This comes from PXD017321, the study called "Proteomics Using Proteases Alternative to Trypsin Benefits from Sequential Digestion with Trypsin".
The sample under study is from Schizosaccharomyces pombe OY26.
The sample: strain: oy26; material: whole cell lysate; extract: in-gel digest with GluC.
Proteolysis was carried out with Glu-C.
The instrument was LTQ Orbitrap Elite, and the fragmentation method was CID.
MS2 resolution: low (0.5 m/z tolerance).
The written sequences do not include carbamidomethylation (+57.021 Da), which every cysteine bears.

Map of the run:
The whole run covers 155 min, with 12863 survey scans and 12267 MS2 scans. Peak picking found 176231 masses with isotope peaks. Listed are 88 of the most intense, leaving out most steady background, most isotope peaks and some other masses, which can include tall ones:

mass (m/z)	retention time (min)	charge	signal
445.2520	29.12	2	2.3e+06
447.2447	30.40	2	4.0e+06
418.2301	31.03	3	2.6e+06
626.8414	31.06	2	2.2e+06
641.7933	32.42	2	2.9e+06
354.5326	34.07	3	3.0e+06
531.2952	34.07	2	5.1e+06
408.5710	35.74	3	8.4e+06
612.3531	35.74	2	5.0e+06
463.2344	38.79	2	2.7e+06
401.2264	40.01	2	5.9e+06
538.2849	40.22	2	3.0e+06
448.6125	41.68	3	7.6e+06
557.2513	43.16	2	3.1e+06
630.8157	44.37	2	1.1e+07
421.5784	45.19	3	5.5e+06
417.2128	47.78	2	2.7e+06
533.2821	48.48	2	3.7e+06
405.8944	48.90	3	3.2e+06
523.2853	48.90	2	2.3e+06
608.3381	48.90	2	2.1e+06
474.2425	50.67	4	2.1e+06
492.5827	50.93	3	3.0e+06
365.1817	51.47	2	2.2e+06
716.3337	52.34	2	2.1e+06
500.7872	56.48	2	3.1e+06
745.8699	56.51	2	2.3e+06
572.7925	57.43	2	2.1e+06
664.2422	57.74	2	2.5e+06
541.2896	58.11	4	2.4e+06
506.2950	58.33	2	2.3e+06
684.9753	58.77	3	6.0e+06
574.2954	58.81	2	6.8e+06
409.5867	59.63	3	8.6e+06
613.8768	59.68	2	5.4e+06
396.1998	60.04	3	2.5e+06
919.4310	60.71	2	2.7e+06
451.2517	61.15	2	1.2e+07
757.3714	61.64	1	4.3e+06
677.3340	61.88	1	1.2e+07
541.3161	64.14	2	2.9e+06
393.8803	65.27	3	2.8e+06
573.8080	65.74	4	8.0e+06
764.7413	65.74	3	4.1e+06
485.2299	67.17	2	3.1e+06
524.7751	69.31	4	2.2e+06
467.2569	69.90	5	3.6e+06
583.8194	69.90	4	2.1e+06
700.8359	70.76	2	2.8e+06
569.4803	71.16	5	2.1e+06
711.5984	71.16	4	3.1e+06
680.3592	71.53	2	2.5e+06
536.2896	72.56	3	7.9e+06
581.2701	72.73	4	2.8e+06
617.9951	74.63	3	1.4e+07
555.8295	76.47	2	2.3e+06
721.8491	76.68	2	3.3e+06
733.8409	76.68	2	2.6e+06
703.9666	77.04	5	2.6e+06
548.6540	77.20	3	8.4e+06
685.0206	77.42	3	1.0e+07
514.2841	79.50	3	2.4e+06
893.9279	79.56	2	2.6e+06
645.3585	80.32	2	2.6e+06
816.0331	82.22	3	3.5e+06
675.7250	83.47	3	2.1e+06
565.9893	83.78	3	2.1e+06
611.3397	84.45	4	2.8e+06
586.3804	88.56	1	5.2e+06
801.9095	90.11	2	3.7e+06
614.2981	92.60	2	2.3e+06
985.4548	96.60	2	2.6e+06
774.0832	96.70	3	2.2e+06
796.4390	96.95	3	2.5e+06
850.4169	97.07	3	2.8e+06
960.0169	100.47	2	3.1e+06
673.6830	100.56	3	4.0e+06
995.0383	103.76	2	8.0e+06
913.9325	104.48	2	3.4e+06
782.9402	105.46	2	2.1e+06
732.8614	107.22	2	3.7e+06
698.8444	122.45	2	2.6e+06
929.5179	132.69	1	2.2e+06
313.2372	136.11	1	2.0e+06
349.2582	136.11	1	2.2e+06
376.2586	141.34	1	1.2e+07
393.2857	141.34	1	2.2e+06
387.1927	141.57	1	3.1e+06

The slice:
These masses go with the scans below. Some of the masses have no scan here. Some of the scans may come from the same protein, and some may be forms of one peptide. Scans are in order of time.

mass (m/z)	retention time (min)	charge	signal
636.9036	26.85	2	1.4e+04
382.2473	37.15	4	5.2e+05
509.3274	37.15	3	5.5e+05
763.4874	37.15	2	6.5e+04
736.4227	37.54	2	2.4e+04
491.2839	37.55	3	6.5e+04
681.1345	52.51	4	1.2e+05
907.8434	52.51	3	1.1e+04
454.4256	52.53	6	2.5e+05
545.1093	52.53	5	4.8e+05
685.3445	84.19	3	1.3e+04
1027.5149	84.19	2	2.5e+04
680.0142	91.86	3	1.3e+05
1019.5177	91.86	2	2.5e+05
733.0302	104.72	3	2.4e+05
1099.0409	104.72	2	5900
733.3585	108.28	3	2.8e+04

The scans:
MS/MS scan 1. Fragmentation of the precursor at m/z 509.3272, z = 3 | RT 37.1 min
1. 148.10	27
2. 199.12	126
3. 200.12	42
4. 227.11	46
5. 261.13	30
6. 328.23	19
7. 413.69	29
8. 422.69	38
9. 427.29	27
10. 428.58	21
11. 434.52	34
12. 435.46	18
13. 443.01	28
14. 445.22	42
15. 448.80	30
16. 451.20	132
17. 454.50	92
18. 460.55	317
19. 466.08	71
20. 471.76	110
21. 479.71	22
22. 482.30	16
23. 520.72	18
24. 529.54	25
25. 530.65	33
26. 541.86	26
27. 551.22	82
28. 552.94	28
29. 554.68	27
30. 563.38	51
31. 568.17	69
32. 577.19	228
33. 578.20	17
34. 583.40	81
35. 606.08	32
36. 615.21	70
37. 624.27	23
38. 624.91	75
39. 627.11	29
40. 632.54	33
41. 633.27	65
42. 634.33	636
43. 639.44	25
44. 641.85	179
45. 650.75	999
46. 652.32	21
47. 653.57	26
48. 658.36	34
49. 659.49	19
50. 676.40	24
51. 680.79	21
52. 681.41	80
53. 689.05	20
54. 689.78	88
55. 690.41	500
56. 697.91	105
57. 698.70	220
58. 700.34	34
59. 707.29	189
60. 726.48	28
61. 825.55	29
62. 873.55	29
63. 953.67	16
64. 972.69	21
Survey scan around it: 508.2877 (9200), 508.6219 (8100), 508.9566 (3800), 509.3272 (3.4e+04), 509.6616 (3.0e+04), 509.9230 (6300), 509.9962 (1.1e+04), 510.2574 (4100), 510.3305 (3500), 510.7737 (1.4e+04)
Likeliest peptide: LLAKKVSKKPATLE
Reliability: near certain
Ions assigned:
* 148.10 = y1
* 199.12 = a2
* 227.11 = b2
* 261.13 = y2
* 460.55 = b13^3
* 471.76 = y13^3
* 551.22 = y10^2
* 641.85 = y12-17^2 or y12-18^2
* 650.75 = y12^2
* 653.57 = b6
* 658.36 = y6
* 659.49 = y6 M+1
* 690.41 = b13^2
* 697.91 = y13-18^2
* 707.29 = y13^2
* 873.55 = y8
* 972.69 = y9

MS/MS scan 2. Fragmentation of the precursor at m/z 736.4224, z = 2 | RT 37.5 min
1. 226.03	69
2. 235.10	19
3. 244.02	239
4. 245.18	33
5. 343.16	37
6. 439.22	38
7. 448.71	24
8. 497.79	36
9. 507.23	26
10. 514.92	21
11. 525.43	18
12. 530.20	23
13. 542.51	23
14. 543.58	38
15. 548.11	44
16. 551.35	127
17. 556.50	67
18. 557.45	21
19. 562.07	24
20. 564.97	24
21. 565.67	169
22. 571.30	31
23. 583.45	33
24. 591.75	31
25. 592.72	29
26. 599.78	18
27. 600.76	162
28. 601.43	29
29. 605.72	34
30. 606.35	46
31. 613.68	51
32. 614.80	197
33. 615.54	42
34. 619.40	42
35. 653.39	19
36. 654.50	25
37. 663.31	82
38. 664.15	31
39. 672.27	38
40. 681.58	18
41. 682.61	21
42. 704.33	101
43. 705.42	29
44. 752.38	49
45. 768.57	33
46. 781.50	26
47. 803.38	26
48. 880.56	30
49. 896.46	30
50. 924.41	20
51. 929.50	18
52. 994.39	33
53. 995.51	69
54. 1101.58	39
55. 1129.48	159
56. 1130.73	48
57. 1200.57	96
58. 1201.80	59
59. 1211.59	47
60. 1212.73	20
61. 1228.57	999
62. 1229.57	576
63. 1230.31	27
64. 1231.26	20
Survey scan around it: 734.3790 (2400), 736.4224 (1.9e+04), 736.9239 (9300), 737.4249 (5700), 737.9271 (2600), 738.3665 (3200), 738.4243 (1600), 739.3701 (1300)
Likeliest peptide: AYNKARPQTVVPK
Reliability: near certain
Ions assigned:
* 226.03 = y2-18
* 235.10 = b2
* 244.02 = y2
* 343.16 = y3
* 530.20 = b5-18
* 548.11 = b5
* 565.67 = b10^2
* 614.80 = b11^2
* 619.40 = y11^2
* 653.39 = y6-18
* 663.31 = b12^2
* 704.33 = b6
* 705.42 = b6 M+1
* 924.41 = y8
* 995.51 = y9
* 1129.48 = b10
* 1200.57 = a11
* 1211.59 = b11-17
* 1212.73 = b11-17 M+1
* 1228.57 = b11
* 1229.57 = b11 M+1

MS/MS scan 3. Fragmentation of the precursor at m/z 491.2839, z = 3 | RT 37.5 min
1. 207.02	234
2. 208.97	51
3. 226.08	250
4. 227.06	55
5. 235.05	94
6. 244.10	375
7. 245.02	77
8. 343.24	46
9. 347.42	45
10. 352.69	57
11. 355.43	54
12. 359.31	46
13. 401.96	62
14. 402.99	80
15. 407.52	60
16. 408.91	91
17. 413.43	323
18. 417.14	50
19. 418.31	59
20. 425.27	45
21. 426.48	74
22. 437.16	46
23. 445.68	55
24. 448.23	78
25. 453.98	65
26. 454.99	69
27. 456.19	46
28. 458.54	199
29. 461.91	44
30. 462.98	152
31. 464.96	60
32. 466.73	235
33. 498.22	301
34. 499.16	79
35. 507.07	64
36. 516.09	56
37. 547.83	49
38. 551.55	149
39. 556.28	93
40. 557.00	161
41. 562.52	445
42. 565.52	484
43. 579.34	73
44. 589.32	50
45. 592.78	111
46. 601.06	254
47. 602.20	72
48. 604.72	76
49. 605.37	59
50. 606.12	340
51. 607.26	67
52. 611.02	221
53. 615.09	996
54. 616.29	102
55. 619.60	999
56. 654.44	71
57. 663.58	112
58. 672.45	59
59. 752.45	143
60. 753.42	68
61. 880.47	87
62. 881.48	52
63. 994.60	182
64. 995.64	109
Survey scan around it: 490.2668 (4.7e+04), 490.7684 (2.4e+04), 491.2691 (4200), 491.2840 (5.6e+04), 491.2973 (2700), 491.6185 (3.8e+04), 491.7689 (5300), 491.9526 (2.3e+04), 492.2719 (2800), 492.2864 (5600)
The same neutral mass as scan 2, in a different charge state and at about the same time. Shared peaks include scan 2's b2, b10^2, b11^2, b12^2, y2, y3 and y11^2.
Likeliest peptide: AYNKARPQTVVPK
Reliability: near certain
Ions assigned:
* 207.02 = a2
* 226.08 = y2-18
* 235.05 = b2
* 244.10 = y2
* 343.24 = y3
* 352.69 = b6^2
* 413.43 = y11^3
* 425.27 = y4-17
* 462.98 = y8^2
* 498.22 = y9^2
* 556.28 = b10-18^2
* 562.52 = y10^2
* 565.52 = b10^2
* 615.09 = b11^2
* 619.60 = y11^2
* 663.58 = b12^2

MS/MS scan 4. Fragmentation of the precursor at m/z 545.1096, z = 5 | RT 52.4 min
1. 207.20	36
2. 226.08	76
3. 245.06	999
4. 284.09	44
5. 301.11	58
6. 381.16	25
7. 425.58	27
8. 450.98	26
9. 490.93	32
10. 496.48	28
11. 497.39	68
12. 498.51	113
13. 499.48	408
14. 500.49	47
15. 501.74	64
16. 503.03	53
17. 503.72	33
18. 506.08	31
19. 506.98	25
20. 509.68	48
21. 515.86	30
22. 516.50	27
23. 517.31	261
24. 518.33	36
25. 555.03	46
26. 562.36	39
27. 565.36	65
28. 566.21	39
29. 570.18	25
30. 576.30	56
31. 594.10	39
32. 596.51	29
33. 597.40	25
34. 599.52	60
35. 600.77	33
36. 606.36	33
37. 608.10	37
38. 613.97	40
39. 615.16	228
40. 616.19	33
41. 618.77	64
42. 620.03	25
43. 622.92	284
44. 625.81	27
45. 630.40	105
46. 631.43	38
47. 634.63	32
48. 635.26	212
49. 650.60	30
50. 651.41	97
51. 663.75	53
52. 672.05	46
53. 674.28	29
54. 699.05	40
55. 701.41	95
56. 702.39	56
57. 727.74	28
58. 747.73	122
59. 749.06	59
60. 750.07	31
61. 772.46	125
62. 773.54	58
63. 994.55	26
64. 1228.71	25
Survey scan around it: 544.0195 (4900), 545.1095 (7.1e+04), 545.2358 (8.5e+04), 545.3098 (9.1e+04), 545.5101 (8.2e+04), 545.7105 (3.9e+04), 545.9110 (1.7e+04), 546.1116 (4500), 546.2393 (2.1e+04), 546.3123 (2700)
Likeliest peptide: AYNKARPQTVVPKAAEPKAALNRVE
Reliability: near certain
Ions assigned:
* 207.20 = a2
* 499.48 = y9^2
* 517.31 = y4
* 518.33 = y4 M+1
* 615.16 = b11^2
* 630.40 = y5
* 631.43 = y5 M+1
* 635.26 = y12^2 or y18-18^3
* 699.05 = y13^2
* 701.41 = y6
* 702.39 = y6 M+1
* 747.73 = y14^2
* 772.46 = y7
* 773.54 = y7 M+1
* 1228.71 = b11

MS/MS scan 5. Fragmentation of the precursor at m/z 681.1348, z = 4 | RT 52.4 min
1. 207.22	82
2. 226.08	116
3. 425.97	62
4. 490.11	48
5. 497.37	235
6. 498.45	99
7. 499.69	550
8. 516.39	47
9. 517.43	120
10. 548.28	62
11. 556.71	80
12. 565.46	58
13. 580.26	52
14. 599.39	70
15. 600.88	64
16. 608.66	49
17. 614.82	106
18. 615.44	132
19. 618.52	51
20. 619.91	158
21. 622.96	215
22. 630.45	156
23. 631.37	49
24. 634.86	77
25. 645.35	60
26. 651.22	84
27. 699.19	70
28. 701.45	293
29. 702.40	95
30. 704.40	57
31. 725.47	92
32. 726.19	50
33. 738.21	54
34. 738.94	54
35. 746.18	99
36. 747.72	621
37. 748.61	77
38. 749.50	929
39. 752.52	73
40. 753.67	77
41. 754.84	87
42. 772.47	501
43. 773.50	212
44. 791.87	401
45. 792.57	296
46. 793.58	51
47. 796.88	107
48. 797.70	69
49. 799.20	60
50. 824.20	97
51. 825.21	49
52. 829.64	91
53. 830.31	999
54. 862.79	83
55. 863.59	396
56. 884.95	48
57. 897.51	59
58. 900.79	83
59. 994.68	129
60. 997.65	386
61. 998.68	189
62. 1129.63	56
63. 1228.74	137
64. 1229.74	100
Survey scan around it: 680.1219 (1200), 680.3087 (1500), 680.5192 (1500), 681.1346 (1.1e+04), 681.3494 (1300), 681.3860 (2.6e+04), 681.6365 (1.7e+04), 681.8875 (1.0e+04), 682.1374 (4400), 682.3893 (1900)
The same neutral mass as scan 4, in a different charge state and at about the same time. Recurring here: that scan's b11^2, y4, y5, y6, y7, y9^2, y13^2 and y14^2.
Likeliest peptide: AYNKARPQTVVPKAAEPKAALNRVE
Reliability: near certain
Ions assigned:
* 207.22 = a2
* 499.69 = y9^2
* 517.43 = y4
* 548.28 = b5
* 565.46 = b10^2
* 599.39 = y11^2
* 614.82 = b11^2
* 630.45 = y5
* 631.37 = y5 M+1
* 634.86 = y12^2
* 699.19 = y13^2
* 701.45 = y6
* 702.40 = y6 M+1
* 704.40 = b6
* 725.47 = y20^3
* 747.72 = y14^2
* 749.50 = y21^3
* 772.47 = y7
* 773.50 = y7 M+1
* 791.87 = y22^3
* 796.88 = y15^2
* 997.65 = y9
* 998.68 = y9 M+1
* 1129.63 = b10
* 1228.74 = b11
* 1229.74 = b11 M+1

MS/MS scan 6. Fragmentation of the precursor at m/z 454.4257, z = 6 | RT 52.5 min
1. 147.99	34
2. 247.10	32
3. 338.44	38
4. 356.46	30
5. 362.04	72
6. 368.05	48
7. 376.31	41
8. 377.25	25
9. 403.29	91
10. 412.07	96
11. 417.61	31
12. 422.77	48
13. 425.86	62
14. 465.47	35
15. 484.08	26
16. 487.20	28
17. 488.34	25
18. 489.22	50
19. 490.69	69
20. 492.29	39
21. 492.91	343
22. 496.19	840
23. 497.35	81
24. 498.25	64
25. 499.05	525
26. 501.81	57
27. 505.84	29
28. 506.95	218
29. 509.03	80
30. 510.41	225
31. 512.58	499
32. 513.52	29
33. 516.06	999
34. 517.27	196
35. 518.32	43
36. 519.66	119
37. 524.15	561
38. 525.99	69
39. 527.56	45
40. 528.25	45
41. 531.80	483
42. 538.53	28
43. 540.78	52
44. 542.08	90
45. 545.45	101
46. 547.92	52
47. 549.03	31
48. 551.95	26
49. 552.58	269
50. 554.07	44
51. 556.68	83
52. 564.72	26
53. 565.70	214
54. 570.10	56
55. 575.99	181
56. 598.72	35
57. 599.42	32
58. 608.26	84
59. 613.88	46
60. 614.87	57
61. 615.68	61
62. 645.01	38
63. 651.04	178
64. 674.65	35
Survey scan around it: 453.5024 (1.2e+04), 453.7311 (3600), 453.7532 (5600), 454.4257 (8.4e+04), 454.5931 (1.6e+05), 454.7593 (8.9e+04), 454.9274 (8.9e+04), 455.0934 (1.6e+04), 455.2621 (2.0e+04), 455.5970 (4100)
Likeliest peptide: AYNKARPQTVVPKAAEPKAALNRVE
Reliability: near certain
Ions assigned:
* 147.99 = y1
* 247.10 = y2
* 403.29 = y3
* 499.05 = y14^3 or y9^2
* 509.03 = b14^3
* 516.06 = b9^2
* 531.80 = y15^3
* 565.70 = b10^2
* 575.99 = b16^3
* 608.26 = b17^3
* 651.04 = b18^3

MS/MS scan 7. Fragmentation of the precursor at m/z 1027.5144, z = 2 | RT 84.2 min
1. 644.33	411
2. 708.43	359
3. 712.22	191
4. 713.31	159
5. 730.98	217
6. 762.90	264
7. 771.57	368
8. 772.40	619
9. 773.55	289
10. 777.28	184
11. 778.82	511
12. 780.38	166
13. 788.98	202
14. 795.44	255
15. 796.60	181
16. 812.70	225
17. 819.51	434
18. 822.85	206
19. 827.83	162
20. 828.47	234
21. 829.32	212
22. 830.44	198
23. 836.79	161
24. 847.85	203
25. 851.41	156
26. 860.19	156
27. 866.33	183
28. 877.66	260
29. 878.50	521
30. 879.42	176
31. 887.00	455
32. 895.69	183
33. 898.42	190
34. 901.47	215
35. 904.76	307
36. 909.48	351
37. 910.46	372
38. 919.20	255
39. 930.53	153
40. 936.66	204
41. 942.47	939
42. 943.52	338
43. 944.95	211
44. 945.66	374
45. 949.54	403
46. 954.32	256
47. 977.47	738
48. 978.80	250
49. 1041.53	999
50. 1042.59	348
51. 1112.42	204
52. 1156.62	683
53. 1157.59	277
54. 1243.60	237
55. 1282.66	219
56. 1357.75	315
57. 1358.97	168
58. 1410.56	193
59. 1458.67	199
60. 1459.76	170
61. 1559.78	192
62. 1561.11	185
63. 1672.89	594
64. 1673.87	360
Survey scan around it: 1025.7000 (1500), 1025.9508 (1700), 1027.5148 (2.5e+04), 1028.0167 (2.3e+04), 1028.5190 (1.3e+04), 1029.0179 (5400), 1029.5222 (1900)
Likeliest peptide: VM[Oxidation]RQIQGLVDSNTTLYAE
Reliability: near certain
Ions assigned:
* 644.33 = b5
* 772.40 = b6
* 773.55 = b6 M+1
* 780.38 = b14^2
* 898.42 = y8
* 904.76 = y16^2
* 942.47 = b8
* 943.52 = b8 M+1
* 1041.53 = b9
* 1042.59 = b9 M+1
* 1112.42 = y10
* 1156.62 = b10
* 1157.59 = b10 M+1
* 1243.60 = b11
* 1282.66 = y12
* 1357.75 = b12
* 1410.56 = y13
* 1458.67 = b13
* 1459.76 = b13 M+1
* 1559.78 = b14
* 1672.89 = b15
* 1673.87 = b15 M+1

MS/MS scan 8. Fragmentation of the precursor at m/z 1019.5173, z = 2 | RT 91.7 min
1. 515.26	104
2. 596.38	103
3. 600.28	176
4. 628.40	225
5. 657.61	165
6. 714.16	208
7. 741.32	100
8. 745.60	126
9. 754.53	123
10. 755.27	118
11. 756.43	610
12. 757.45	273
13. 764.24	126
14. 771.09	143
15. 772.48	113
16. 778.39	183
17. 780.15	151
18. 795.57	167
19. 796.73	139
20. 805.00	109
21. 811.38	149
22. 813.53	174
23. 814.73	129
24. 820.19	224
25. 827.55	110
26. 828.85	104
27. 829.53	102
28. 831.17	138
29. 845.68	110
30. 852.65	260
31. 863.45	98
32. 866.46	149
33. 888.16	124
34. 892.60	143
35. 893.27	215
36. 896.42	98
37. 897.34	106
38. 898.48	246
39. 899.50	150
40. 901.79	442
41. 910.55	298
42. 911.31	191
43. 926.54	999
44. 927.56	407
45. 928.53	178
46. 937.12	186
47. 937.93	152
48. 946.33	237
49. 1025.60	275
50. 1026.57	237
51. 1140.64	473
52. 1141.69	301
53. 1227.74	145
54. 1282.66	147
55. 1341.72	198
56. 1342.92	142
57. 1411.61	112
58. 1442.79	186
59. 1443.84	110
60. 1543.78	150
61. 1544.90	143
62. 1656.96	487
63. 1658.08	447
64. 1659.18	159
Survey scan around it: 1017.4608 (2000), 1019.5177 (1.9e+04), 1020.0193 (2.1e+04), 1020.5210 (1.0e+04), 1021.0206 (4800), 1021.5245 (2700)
Compared with scan 7, the neutral mass is about 15.99 Da lighter. Shared peaks include scan 7's y8 and y12. Moved by the same mass: that scan's b5 to 628.40, b6 to 756.43, b8 to 926.54, b9 to 1025.60, b10 to 1140.64.
Likeliest peptide: VMRQIQGLVDSNTTLYAE
Reliability: near certain
Ions assigned:
* 515.26 = b4
* 596.38 = y5
* 628.40 = b5
* 756.43 = b6
* 757.45 = b6 M+1
* 811.38 = y7
* 813.53 = b7
* 898.48 = y8
* 899.50 = y8 M+1
* 926.54 = b8
* 927.56 = b8 M+1
* 1025.60 = b9
* 1140.64 = b10
* 1141.69 = b10 M+1
* 1227.74 = b11
* 1282.66 = y12
* 1341.72 = b12
* 1342.92 = b12 M+1
* 1442.79 = b13
* 1443.84 = b13 M+1
* 1543.78 = b14
* 1544.90 = b14 M+1
* 1656.96 = b15
* 1658.08 = b15 M+1

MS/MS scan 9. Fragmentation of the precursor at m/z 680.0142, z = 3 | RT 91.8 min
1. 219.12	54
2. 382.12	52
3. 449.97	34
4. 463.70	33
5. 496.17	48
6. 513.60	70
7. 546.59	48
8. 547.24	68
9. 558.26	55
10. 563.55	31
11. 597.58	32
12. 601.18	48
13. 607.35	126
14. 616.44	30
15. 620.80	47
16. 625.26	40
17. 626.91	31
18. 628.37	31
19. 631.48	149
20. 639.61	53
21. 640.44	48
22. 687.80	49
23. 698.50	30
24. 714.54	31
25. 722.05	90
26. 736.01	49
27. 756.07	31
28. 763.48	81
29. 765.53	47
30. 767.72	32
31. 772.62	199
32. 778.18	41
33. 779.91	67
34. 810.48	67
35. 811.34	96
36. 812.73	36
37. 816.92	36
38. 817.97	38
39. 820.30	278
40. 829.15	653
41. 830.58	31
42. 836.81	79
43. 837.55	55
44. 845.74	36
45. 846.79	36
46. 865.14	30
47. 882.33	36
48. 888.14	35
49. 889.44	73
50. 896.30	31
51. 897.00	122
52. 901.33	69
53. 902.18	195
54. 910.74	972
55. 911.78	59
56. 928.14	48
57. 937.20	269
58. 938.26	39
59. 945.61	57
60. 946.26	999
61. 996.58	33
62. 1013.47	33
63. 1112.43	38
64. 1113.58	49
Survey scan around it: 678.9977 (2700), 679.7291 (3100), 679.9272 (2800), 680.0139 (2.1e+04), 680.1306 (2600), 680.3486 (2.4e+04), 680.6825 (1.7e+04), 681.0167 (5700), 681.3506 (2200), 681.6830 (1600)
Against scan 7, the neutral mass is about 15.99 Da lighter. The peaks in common include scan 7's y10. Shifted by that mass, divided by the ion's charge: scan 7's b5 to 628.37, b14^2 to 772.62.
Likeliest peptide: VMRQIQGLVDSNTTLYAE
Reliability: near certain
Ions assigned:
* 219.12 = y2
* 382.12 = y3
* 628.37 = b5
* 722.05 = b13^2
* 763.48 = b14-18^2
* 772.62 = b14^2
* 811.34 = y7
* 820.30 = b15-18^2 or b15-17^2
* 829.15 = b15^2
* 910.74 = b16^2
* 937.20 = b17-18^2
* 946.26 = b17^2
* 1013.47 = y9
* 1112.43 = y10

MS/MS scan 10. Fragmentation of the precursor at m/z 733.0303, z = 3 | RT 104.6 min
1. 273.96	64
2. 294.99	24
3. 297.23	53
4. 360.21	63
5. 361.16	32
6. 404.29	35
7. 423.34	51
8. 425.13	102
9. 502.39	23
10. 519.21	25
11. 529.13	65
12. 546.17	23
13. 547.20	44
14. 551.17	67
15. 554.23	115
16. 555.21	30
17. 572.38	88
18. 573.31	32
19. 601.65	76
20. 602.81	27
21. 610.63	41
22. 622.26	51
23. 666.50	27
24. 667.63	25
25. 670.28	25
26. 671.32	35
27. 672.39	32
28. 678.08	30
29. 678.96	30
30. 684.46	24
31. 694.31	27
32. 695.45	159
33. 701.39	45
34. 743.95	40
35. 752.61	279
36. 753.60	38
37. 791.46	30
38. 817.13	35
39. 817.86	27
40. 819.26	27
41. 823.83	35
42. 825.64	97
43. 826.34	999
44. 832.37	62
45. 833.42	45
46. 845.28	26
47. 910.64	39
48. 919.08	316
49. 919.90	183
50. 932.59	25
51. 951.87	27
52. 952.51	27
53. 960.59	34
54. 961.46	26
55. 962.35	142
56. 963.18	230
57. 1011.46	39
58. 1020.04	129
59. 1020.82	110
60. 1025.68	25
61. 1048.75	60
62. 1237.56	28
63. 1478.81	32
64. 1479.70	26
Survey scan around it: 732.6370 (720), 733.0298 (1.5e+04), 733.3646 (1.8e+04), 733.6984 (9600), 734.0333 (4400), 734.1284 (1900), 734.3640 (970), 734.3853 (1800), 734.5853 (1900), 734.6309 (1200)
Likeliest peptide: TGDSWFNGLQMKLPAGAKFE
Reliability: near certain
Ions assigned:
* 273.96 = b3
* 294.99 = y2
* 360.21 = y7^2
* 529.13 = b5-18
* 546.17 = y10^2
* 547.20 = b5
* 551.17 = y5
* 554.23 = b10^2
* 622.26 = y6
* 694.31 = b6
* 695.45 = y13^2
* 752.61 = y14^2
* 823.83 = b15^2
* 826.34 = y15^2
* 832.37 = y8
* 919.08 = y16^2
* 951.87 = b18^2
* 960.59 = y9
* 961.46 = y9 M+1
* 962.35 = y17^2
* 1020.04 = y18^2
* 1025.68 = b19^2
* 1237.56 = b11

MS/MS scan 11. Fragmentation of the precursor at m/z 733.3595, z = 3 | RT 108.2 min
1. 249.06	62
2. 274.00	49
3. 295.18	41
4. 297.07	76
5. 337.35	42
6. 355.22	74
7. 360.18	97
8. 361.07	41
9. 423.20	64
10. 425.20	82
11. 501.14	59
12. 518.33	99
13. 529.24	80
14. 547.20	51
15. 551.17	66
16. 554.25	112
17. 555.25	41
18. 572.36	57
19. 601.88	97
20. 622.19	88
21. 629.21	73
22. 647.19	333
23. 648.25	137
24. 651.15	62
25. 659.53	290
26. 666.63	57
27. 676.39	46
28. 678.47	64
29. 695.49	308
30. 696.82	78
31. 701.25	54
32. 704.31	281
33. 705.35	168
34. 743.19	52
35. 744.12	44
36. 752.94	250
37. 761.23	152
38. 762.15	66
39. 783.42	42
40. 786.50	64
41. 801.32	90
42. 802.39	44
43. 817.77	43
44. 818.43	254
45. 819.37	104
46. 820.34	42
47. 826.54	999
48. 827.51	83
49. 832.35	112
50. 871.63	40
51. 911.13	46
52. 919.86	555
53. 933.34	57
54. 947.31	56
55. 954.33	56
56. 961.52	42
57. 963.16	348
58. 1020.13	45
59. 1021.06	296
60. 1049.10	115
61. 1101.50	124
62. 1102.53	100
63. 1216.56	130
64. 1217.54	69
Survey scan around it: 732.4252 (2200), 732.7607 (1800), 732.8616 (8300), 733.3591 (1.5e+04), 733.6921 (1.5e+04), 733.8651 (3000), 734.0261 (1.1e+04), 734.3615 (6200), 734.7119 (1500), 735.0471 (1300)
Against scan 10, the neutral mass is about 0.99 Da heavier. Shared peaks include scan 10's y2, y5, y6, y7^2, y8, y13^2, y14^2 and y15^2.
Likeliest peptide: TGDSWFN[Deamidated]GLQMKLPAGAKFE
Reliability: very likely
Ions assigned:
* 274.00 = b3
* 295.18 = y2
* 360.18 = y7^2
* 423.20 = y3
* 529.24 = b5-18
* 547.20 = b5
* 551.17 = y5
* 554.25 = b10^2
* 622.19 = y6
* 695.49 = y13^2
* 752.94 = y14^2
* 826.54 = y15^2
* 832.35 = y8
* 919.86 = y16^2
* 963.16 = y17^2
* 1049.10 = y19^2

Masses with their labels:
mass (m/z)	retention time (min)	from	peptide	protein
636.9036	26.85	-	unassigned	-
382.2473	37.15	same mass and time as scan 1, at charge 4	LLAKKVSKKPATLE	pdc101
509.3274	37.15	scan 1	LLAKKVSKKPATLE	pdc101
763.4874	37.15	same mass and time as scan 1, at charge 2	LLAKKVSKKPATLE	pdc101
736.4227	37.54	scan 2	AYNKARPQTVVPK	pdc101
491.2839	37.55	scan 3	AYNKARPQTVVPK	pdc101
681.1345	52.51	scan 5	AYNKARPQTVVPKAAEPKAALNRVE	pdc101
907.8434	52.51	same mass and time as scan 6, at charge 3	AYNKARPQTVVPKAAEPKAALNRVE	pdc101
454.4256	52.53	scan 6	AYNKARPQTVVPKAAEPKAALNRVE	pdc101
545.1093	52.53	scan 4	AYNKARPQTVVPKAAEPKAALNRVE	pdc101
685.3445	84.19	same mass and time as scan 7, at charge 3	VM[Oxidation]RQIQGLVDSNTTLYAE	pdc101
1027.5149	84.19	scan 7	VM[Oxidation]RQIQGLVDSNTTLYAE	pdc101
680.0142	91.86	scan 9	VMRQIQGLVDSNTTLYAE	pdc101
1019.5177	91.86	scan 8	VMRQIQGLVDSNTTLYAE	pdc101
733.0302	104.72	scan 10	TGDSWFNGLQMKLPAGAKFE	pdc101
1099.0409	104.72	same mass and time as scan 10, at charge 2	TGDSWFNGLQMKLPAGAKFE	pdc101
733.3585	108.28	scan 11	TGDSWFN[Deamidated]GLQMKLPAGAKFE	pdc101

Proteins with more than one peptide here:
- Scans 1, 2, 3, 4, 5, 6, 7, 8, 9, 10 and 11: 5 peptides of Probable pyruvate decarboxylase Pdc101 (pdc101, Q92345). These scans cover residues 337-413 of its 569 residues.